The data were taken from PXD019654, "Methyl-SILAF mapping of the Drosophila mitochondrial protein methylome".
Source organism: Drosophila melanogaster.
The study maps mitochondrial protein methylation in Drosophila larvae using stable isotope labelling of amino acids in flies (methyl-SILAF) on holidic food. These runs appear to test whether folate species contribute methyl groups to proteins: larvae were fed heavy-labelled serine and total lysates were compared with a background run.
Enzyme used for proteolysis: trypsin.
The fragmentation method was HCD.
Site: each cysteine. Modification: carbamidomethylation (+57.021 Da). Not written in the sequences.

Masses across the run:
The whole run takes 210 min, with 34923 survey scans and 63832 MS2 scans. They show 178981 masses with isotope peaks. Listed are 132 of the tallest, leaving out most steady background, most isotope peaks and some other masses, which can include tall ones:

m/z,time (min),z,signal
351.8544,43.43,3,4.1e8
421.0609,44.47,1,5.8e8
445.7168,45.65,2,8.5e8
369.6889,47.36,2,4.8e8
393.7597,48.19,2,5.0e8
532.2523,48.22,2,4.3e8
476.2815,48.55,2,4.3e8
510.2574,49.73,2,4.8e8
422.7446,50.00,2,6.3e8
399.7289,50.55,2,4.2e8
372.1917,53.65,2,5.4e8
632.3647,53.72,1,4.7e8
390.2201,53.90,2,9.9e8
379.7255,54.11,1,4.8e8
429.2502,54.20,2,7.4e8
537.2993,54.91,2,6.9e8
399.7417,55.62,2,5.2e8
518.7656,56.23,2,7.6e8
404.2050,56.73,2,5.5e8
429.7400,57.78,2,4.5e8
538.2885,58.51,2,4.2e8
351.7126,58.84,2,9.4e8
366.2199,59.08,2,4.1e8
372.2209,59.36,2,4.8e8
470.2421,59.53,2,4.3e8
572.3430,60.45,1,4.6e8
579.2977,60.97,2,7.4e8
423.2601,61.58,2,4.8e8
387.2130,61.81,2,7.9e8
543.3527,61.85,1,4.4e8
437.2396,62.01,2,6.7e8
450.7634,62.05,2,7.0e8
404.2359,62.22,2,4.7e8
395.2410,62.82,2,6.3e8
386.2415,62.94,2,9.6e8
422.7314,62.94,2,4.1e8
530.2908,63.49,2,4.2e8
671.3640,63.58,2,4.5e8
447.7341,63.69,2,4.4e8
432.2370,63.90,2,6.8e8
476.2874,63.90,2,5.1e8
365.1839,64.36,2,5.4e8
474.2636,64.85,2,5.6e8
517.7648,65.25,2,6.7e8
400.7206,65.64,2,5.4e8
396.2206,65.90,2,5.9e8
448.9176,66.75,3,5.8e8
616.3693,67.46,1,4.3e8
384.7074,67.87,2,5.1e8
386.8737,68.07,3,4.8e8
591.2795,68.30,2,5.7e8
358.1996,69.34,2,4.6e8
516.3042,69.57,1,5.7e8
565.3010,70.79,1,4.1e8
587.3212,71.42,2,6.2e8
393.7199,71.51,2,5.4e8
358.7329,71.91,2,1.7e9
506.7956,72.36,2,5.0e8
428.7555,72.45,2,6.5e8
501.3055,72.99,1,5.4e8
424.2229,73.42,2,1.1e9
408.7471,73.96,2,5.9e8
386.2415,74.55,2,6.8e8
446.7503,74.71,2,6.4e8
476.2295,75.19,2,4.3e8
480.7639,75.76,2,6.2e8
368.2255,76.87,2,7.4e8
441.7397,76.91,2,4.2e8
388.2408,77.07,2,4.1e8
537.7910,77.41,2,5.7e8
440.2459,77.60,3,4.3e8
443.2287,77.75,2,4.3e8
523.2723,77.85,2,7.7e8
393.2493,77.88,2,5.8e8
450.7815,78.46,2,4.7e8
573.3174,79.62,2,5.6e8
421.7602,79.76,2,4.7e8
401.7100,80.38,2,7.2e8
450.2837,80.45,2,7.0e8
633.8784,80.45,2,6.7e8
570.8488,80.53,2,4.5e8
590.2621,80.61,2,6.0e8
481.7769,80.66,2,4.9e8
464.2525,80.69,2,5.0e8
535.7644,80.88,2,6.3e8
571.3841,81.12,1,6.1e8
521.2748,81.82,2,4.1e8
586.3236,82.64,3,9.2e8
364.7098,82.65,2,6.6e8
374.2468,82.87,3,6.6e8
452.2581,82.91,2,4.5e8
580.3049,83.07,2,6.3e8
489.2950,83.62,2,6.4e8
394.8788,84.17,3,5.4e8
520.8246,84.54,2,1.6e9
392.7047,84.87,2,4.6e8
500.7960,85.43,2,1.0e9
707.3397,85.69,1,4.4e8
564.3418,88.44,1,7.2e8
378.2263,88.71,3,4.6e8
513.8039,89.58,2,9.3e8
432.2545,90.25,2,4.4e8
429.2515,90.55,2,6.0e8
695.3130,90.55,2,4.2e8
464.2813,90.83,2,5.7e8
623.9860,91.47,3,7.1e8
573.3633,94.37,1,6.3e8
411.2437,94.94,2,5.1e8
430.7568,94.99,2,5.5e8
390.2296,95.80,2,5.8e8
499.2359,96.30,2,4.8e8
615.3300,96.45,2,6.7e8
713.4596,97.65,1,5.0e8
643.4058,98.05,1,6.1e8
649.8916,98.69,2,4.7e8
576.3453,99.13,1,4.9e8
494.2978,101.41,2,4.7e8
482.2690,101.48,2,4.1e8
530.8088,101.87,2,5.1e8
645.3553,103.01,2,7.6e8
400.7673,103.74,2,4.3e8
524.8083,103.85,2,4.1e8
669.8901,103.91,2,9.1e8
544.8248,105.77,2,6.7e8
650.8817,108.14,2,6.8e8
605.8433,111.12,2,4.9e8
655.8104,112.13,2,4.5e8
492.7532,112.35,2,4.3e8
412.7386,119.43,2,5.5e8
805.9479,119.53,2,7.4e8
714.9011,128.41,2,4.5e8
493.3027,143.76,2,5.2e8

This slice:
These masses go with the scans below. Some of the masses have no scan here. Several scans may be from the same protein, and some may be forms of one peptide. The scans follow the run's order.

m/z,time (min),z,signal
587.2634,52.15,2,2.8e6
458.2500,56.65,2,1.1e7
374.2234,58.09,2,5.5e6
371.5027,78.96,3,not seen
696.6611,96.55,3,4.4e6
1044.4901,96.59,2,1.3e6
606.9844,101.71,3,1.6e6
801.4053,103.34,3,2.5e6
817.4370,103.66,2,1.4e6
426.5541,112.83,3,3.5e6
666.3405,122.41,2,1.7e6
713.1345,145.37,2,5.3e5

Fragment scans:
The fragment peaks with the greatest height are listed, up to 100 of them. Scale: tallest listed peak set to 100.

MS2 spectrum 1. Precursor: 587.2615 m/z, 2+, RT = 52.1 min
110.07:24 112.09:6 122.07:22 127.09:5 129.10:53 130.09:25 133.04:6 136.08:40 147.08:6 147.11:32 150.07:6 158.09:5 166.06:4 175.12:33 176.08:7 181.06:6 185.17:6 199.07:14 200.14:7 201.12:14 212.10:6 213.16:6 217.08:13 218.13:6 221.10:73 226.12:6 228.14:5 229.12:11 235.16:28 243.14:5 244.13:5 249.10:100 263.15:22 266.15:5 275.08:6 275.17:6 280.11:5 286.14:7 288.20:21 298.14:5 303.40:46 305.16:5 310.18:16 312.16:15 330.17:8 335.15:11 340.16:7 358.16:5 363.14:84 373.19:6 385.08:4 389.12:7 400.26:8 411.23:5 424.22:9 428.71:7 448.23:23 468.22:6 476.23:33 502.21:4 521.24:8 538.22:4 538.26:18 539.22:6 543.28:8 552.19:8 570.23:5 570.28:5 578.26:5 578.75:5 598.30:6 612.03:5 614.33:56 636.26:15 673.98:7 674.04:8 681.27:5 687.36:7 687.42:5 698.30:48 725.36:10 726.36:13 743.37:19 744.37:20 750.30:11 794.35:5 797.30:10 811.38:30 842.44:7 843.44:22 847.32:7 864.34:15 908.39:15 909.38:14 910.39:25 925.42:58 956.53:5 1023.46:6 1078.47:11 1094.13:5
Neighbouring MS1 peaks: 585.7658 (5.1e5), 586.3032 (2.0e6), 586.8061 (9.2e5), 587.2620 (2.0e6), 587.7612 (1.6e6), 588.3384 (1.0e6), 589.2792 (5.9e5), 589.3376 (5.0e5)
ID: [Gln->pyro-Glu]-QHNLCNNYK
Probability correct: 0.99
Peak assignments: [(110.07, "immonium H"), (129.10, "y_1-H2O"), (130.09, "y_1-NH3"), (133.04, "immonium C(cam)"), (136.08, "immonium Y"), (147.11, "y_1"), (200.14, "internal NL-CO"), (221.10, "a_2"), (228.14, "internal NL"), (249.10, "b_2"), (275.08, "internal CN"), (310.18, "y_2"), (335.15, "a_3"), (363.14, "b_3"), (389.12, "internal CNN"), (424.22, "y_3"), (448.23, "a_4"), (476.23, "b_4"), (502.21, "internal NLCN"), (521.24, "y_4-NH3"), (538.26, "y_4"), (552.19, "internal CNNY"), (578.26, "prec-H2O 2+"), (578.75, "prec-NH3 2+"), (636.26, "b_5"), (681.27, "y_5-NH3"), (698.30, "y_5"), (750.30, "b_6"), (794.35, "y_6-NH3"), (811.38, "y_6"), (847.32, "b_7-NH3"), (864.34, "b_7"), (908.39, "y_7-NH3"), (925.42, "y_7")]
Apparently also in the isolation window: ESIVEPNQQK/2 at m/z 586.30, with b_2 217.08, y_2 275.17, b_3 330.17, y_5 614.33, y_6 743.37, y_7 842.44

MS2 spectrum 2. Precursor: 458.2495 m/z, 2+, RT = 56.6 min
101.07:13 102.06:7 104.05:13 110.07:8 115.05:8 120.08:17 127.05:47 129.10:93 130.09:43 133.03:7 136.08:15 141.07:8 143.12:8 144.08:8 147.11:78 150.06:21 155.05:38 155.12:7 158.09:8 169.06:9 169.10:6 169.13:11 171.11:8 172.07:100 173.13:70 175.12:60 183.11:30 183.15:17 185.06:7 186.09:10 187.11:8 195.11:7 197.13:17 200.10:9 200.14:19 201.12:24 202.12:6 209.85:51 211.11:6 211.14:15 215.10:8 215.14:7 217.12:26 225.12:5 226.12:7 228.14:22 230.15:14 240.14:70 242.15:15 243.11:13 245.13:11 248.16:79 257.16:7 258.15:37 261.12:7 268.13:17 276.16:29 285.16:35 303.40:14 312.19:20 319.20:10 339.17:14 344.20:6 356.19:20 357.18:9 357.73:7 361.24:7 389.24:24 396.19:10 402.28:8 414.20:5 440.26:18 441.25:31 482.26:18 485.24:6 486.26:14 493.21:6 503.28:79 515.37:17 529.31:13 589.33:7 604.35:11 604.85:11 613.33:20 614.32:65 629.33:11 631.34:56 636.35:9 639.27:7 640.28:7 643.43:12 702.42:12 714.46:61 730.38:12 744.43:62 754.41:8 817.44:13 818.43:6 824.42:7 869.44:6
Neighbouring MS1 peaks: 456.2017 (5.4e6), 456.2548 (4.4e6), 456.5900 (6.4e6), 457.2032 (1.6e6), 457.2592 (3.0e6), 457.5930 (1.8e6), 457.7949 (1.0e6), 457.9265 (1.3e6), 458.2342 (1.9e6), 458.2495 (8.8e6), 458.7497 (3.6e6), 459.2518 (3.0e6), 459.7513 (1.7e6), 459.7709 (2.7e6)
ID: GNLQNLEK
Probability correct: 0.99
Peak assignments: [(101.07, "immonium Q"), (102.06, "immonium E"), (129.10, "y_1-H2O"), (130.09, "y_1-NH3"), (144.08, "a_2"), (147.11, "y_1"), (155.05, "b_2-NH3"), (172.07, "b_2"), (257.16, "a_3"), (258.15, "y_2-H2O"), (268.13, "b_3-NH3"), (276.16, "y_2"), (285.16, "b_3"), (339.17, "internal NLE-H2O"), (356.19, "internal NLQ"), (357.18, "internal NLE"), (389.24, "y_3"), (396.19, "b_4-NH3"), (485.24, "internal QNLE"), (486.26, "y_4-NH3"), (503.28, "y_4"), (613.33, "y_5-H2O"), (614.32, "y_5-NH3"), (631.34, "y_5"), (744.43, "y_6")]

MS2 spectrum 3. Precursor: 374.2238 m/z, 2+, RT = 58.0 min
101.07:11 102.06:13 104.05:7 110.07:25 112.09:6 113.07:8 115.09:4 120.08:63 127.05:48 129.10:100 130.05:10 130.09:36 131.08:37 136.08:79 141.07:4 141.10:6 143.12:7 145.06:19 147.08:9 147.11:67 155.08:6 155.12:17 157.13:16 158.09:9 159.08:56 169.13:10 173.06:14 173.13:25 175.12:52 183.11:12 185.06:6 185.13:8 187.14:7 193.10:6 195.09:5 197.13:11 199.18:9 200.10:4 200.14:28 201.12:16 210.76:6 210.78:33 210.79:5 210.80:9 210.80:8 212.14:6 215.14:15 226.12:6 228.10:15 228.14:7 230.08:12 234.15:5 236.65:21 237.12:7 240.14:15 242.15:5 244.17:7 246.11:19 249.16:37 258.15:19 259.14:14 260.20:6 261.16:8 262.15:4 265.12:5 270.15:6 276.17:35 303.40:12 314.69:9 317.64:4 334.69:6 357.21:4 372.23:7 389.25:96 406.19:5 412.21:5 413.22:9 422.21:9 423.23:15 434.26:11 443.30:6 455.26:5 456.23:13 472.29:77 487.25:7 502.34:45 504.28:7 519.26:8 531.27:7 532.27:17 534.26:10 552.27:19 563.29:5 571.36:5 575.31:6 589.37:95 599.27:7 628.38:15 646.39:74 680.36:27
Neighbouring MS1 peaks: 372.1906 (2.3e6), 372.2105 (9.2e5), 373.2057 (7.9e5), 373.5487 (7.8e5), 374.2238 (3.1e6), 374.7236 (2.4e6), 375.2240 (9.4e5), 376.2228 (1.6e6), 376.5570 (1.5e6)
ID: TGSLLTR
Probability correct: 0.99
Peak assignments: [(112.09, "immonium R-NH3"), (131.08, "a_2"), (141.07, "b_2-H2O"), (158.09, "y_1-NH3"), (159.08, "b_2"), (175.12, "y_1"), (228.10, "b_3-H2O"), (240.14, "internal GSL-H2O"), (246.11, "b_3"), (258.15, "internal GSL"), (259.14, "y_2-NH3"), (276.17, "y_2"), (314.69, "y_6-H2O 2+"), (372.23, "y_3-NH3"), (389.25, "y_3"), (502.34, "y_4"), (571.36, "y_5-H2O"), (589.37, "y_5"), (628.38, "y_6-H2O"), (646.39, "y_6")]

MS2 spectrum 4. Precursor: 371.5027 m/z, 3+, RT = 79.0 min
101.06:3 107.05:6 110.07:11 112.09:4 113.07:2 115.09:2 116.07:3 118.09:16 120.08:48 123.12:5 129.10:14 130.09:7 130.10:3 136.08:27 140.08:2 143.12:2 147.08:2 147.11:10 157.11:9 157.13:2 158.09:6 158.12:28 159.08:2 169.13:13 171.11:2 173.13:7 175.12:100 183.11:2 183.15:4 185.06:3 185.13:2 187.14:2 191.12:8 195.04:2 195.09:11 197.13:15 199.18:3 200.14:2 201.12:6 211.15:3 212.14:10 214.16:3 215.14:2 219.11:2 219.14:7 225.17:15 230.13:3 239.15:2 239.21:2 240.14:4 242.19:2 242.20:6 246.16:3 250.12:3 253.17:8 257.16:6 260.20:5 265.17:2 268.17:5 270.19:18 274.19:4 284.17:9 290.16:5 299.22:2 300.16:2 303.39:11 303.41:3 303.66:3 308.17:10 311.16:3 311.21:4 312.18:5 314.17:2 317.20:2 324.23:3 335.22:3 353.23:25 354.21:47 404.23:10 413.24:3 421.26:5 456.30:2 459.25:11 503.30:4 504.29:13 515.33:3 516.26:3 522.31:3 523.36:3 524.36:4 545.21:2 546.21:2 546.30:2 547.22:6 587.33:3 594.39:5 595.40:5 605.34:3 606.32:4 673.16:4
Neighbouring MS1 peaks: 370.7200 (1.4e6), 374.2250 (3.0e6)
ID: DNNYFFHR
Probability correct: 0.85
Peak assignments: [(110.07, "immonium H"), (112.09, "immonium R-NH3"), (120.08, "immonium F"), (136.08, "immonium Y"), (157.11, "y_1-H2O"), (158.09, "y_1-NH3"), (175.12, "y_1"), (230.13, "y_3 2+"), (303.66, "y_4 2+"), (312.18, "y_2"), (459.25, "y_3"), (606.32, "y_4")]

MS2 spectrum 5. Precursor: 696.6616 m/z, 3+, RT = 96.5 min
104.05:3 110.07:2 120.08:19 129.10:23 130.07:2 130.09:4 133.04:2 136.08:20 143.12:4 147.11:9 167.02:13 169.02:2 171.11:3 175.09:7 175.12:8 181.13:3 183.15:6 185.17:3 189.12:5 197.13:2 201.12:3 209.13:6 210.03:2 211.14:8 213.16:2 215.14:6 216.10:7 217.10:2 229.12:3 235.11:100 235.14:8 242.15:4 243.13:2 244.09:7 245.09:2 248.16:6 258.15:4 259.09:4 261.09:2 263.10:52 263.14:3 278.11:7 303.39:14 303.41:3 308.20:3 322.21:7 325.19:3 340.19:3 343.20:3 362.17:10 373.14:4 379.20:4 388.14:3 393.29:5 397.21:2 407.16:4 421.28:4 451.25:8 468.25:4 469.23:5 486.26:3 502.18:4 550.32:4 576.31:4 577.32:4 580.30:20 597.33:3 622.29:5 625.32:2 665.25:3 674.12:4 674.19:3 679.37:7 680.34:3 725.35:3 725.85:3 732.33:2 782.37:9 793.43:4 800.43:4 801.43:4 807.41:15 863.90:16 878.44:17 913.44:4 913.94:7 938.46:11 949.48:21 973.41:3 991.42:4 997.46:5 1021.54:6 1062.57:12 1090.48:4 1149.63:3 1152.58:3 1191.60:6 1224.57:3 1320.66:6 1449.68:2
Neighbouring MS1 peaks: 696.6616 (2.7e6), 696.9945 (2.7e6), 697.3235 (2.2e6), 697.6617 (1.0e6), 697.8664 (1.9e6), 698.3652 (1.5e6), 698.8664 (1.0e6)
ID: DFVYNEEELAAGKNEMTK
Probability correct: 0.99
Peak assignments: [(104.05, "immonium M"), (120.08, "immonium F"), (129.10, "y_1-H2O"), (130.09, "y_1-NH3"), (136.08, "immonium Y"), (147.11, "y_1"), (215.14, "internal EL-CO"), (216.10, "internal NE-CO"), (235.11, "a_2"), (235.14, "internal VY-CO"), (243.13, "internal EL"), (244.09, "internal NE"), (245.09, "b_2-H2O"), (248.16, "y_2"), (259.09, "internal EE"), (263.10, "b_2"), (263.14, "internal VY"), (278.11, "internal YN"), (362.17, "b_3"), (373.14, "internal NEE"), (379.20, "y_3"), (388.14, "internal EEE"), (407.16, "internal YNE"), (502.18, "internal NEEE"), (622.29, "y_5"), (725.35, "y_13 2+"), (725.85, "y_13 2+ M+1"), (782.37, "y_14 2+"), (807.41, "y_7"), (863.90, "y_15 2+"), (878.44, "y_8"), (913.44, "y_16 2+"), (913.94, "y_16 2+ M+1"), (949.48, "y_9"), (1062.57, "y_10"), (1191.60, "y_11"), (1320.66, "y_12")]

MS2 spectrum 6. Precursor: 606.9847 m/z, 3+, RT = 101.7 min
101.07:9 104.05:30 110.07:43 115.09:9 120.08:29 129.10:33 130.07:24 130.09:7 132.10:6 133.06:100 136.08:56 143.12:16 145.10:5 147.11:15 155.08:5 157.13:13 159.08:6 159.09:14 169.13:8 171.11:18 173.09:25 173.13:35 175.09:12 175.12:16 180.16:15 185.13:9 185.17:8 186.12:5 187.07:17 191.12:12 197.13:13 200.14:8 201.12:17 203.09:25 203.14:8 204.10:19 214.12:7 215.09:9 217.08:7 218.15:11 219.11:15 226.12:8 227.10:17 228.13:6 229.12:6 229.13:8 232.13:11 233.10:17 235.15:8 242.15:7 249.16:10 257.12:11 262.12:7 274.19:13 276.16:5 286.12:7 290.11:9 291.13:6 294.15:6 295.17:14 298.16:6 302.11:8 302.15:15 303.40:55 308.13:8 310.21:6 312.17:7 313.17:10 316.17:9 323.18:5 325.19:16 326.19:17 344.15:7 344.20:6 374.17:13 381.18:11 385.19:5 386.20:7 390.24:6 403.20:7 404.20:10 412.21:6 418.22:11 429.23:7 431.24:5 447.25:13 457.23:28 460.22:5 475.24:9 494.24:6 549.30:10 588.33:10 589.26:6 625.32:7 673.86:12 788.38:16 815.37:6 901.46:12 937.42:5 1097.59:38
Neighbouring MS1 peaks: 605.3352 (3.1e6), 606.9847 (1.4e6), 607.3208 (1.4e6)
ID: MALYGSVPVIYGHGAQR
Probability correct: 0.95
Peak assignments: [(101.07, "immonium Q"), (104.05, "immonium M"), (110.07, "immonium H"), (136.08, "immonium Y"), (175.09, "a_2"), (175.12, "y_1"), (203.09, "b_2"), (257.12, "internal GAQ"), (290.11, "internal YGS-H2O"), (298.16, "b_3-H2O"), (308.13, "internal YGS"), (310.21, "internal PVI"), (316.17, "b_3"), (431.24, "y_4"), (549.30, "y_10 2+"), (625.32, "y_6"), (788.38, "y_7"), (901.46, "y_8"), (1097.59, "y_10")]

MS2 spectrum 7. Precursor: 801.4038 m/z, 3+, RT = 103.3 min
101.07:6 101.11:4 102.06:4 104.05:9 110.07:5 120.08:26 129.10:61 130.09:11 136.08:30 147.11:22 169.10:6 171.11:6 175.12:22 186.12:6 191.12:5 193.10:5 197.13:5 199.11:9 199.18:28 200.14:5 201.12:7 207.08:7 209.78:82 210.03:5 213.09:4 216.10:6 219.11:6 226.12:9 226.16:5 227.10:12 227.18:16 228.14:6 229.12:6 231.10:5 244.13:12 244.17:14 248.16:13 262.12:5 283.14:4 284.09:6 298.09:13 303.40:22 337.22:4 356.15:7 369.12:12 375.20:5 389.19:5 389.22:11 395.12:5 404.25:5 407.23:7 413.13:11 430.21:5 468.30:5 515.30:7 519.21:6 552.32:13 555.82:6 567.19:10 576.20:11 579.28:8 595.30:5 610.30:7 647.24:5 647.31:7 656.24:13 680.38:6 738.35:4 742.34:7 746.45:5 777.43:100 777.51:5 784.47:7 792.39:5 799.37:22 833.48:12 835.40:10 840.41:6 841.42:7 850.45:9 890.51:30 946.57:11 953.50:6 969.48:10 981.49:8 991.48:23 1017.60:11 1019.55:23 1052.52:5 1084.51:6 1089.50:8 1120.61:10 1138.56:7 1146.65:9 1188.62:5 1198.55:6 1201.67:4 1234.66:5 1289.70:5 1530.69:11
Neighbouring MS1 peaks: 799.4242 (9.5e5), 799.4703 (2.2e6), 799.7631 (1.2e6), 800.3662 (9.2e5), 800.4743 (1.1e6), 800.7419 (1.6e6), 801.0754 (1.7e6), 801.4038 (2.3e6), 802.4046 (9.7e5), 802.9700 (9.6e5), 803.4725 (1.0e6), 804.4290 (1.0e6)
ID: DKLHENLMAN[Deamidated]NTELPQYLTR with an M+1 precursor
Probability correct: 0.50
Next best: DKLHENLMANN[Deamidated]TELPQYLTR with an M+1 precursor (0.35)
Peak assignments under the best match: [(101.07, "immonium Q"), (101.11, "immonium K"), (102.06, "immonium E"), (104.05, "immonium M"), (110.07, "immonium H"), (136.08, "immonium Y"), (175.12, "y_1"), (186.12, "y_3-H2O 2+"), (226.12, "b_2-H2O"), (227.10, "b_2-NH3"), (244.13, "b_2"), (389.19, "internal PQY"), (389.22, "y_6 2+"), (430.21, "internal NLMA"), (552.32, "y_4"), (680.38, "y_5"), (777.43, "y_6"), (850.45, "b_7"), (890.51, "y_7"), (953.50, "a_8"), (981.49, "b_8"), (1019.55, "y_8"), (1052.52, "b_9"), (1120.61, "y_9"), (1234.66, "y_10")]

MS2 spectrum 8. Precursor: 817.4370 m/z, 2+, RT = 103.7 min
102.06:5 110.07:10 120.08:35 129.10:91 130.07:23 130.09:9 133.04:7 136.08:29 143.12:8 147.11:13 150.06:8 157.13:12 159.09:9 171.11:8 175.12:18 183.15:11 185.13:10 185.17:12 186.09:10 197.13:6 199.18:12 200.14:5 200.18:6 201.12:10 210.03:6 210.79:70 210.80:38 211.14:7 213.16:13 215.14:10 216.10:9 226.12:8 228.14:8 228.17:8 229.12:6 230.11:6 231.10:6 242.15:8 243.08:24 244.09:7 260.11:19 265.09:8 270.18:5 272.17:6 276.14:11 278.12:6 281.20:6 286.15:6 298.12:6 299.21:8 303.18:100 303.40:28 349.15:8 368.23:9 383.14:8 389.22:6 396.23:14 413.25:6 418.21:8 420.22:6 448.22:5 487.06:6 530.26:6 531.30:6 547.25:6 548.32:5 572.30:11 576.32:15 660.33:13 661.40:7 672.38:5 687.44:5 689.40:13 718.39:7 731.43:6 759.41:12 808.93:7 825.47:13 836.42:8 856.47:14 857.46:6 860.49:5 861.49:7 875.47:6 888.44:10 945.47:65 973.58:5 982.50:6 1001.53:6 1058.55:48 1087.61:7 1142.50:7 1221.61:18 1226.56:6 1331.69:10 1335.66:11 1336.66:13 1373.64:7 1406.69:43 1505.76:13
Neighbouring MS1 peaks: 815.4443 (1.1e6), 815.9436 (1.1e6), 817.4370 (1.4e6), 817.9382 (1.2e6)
ID: KVANYLGEVLEDQR
Probability correct: 0.99
Peak assignments: [(102.06, "immonium E"), (136.08, "immonium Y"), (175.12, "y_1"), (200.18, "a_2"), (211.14, "b_2-NH3"), (228.17, "b_2"), (281.20, "b_3-H2O"), (286.15, "y_2-NH3"), (299.21, "b_3"), (303.18, "y_2"), (349.15, "internal ANY"), (396.23, "b_4-NH3"), (413.25, "b_4"), (418.21, "y_3"), (448.22, "internal VANY"), (547.25, "y_4"), (548.32, "a_5"), (576.32, "b_5"), (660.33, "y_5"), (672.38, "b_6-NH3"), (689.40, "b_6"), (759.41, "y_6"), (808.93, "prec-NH3 2+"), (857.46, "b_8-H2O"), (875.47, "b_8"), (888.44, "y_7"), (945.47, "y_8"), (1058.55, "y_9"), (1087.61, "b_10"), (1221.61, "y_10"), (1331.69, "b_12"), (1335.66, "y_11"), (1336.66, "y_11 M+1"), (1406.69, "y_12"), (1505.76, "y_13")]

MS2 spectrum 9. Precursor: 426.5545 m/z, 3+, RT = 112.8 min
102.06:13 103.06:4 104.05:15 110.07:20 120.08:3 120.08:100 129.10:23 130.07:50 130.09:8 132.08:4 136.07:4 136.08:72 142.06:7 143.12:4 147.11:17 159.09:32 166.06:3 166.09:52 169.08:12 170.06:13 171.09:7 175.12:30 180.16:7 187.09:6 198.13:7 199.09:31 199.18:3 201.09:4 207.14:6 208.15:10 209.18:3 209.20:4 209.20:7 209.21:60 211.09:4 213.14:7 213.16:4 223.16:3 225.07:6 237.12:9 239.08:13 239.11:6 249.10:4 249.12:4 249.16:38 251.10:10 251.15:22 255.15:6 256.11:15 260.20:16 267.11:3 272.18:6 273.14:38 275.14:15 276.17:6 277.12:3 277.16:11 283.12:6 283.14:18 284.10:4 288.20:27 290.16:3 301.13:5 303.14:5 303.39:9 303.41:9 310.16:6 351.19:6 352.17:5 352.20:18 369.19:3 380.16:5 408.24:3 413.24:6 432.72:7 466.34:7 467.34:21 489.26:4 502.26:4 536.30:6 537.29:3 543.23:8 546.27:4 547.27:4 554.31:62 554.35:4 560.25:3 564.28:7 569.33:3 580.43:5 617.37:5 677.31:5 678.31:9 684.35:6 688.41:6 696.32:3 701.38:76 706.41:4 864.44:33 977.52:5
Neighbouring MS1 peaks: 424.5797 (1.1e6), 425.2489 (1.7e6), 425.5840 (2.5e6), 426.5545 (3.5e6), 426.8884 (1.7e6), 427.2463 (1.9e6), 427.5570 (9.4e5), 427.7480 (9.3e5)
ID: NWLYFEHLR
Probability correct: 0.99
Peak assignments: [(102.06, "immonium E"), (110.07, "immonium H"), (120.08, "immonium F"), (136.08, "immonium Y"), (159.09, "immonium W"), (175.12, "y_1"), (213.14, "y_3 2+"), (223.16, "internal HL-CO"), (239.11, "internal EH-CO"), (249.10, "internal EH-H2O"), (249.12, "internal FE-CO"), (249.16, "internal LY-CO"), (251.15, "internal HL"), (267.11, "internal EH"), (273.14, "a_2"), (277.12, "internal FE"), (277.16, "internal LY"), (283.12, "b_2-H2O"), (284.10, "b_2-NH3"), (288.20, "y_2"), (301.13, "b_2"), (351.19, "y_5 2+"), (408.24, "y_3-NH3"), (432.72, "y_6 2+"), (489.26, "y_7 2+"), (536.30, "y_4-H2O"), (537.29, "y_4-NH3"), (554.31, "y_4"), (560.25, "b_4-NH3"), (684.35, "y_5-NH3"), (701.38, "y_5"), (864.44, "y_6"), (977.52, "y_7")]

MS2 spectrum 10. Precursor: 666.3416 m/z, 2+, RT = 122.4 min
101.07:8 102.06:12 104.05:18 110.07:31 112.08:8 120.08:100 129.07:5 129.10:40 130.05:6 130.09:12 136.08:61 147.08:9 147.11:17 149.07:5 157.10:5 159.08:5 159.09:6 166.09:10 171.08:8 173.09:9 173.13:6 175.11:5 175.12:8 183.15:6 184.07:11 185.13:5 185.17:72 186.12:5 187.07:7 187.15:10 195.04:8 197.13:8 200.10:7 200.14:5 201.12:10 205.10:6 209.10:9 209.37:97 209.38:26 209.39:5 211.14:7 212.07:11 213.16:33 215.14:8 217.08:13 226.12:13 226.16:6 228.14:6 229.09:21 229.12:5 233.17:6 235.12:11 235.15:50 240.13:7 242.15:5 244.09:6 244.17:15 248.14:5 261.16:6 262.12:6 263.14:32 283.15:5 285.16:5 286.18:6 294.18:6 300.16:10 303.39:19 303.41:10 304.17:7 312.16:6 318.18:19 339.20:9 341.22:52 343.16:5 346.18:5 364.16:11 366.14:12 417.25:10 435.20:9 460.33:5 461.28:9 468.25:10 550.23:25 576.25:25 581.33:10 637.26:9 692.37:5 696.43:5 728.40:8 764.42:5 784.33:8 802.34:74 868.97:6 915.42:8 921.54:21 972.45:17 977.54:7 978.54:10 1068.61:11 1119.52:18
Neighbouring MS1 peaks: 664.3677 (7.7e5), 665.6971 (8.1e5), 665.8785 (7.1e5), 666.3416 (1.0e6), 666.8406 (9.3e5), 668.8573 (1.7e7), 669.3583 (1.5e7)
ID: VLFGIPEHADSF
Probability correct: 0.99
Peak assignments: [(102.06, "immonium E"), (110.07, "immonium H"), (120.08, "immonium F"), (166.09, "y_1"), (185.17, "a_2"), (213.16, "b_2"), (318.18, "internal LFG"), (364.16, "internal PEH"), (417.25, "b_4"), (435.20, "internal PEHA"), (550.23, "internal PEHAD"), (576.25, "y_5"), (637.26, "internal PEHADS"), (784.33, "y_7-H2O"), (802.34, "y_7"), (915.42, "y_8"), (972.45, "y_9"), (1119.52, "y_10")]

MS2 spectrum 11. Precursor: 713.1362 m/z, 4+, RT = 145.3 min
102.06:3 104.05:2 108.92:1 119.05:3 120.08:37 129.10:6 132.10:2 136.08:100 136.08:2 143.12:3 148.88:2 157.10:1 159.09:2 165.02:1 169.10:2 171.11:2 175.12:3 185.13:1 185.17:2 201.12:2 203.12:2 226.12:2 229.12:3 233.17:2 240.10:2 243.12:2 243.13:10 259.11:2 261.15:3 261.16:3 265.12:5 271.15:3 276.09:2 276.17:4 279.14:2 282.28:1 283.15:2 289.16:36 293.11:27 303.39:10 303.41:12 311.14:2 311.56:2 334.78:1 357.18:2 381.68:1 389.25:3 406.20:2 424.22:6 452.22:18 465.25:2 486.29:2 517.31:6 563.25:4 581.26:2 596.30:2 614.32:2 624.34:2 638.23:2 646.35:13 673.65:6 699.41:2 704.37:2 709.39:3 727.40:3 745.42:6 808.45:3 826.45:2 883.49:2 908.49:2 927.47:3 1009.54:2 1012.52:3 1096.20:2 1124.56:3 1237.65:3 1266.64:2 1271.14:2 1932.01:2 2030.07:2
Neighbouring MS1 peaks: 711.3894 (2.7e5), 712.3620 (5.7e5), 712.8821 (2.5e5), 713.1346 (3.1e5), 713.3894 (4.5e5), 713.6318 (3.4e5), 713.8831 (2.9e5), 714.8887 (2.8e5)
ID: VGTLDQLVGLSDDLGKLDTYVEQITR with an M+1 precursor
Probability correct: 0.99
Peak assignments: [(102.06, "immonium E"), (129.10, "a_2"), (136.08, "immonium Y"), (157.10, "b_2"), (175.12, "y_1"), (276.17, "y_2"), (357.18, "internal LDQ"), (389.25, "y_3"), (517.31, "y_4"), (596.30, "b_6-H2O"), (614.32, "b_6"), (646.35, "y_5"), (699.41, "a_7"), (709.39, "b_7-H2O"), (727.40, "b_7"), (745.42, "y_6"), (808.45, "b_8-H2O"), (883.49, "b_9"), (908.49, "y_7"), (1009.54, "y_8"), (1124.56, "y_9"), (1237.65, "y_10")]

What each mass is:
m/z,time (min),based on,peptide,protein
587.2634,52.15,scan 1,[Gln->pyro-Glu]-QHNLCNNYK,Vha44
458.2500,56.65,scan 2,GNLQNLEK,Vha44
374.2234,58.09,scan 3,TGSLLTR,Vha44
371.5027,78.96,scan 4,DNNYFFHR,GCS2alpha
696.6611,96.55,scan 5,DFVYNEEELAAGKNEMTK,Vha44
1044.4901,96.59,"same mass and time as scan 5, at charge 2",DFVYNEEELAAGKNEMTK,Vha44
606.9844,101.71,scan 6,MALYGSVPVIYGHGAQR,GCS2alpha
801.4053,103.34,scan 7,DKLHENLMAN[Deamidated]NTELPQYLTR with an M+1 precursor (uncertain),a variant or close relative of Vha44
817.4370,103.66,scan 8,KVANYLGEVLEDQR,Vha44
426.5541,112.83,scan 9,NWLYFEHLR,GCS2alpha
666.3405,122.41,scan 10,VLFGIPEHADSF,GCS2alpha
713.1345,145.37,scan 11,VGTLDQLVGLSDDLGKLDTYVEQITR with an M+1 precursor,Vha44

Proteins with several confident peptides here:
- Scans 1, 2, 3, 5, 7, 8 and 11: 7 peptides of V-type proton ATPase subunit C (Vha44, Q9V7N5) or of its close relatives.
- Scans 4, 6, 9 and 10: 4 peptides of Glucosidase II subunit alpha (GCS2alpha, Q7KMM4). These scans cover residues 160-168, 235-246, 273-289 and 452-459 of its 924 residues.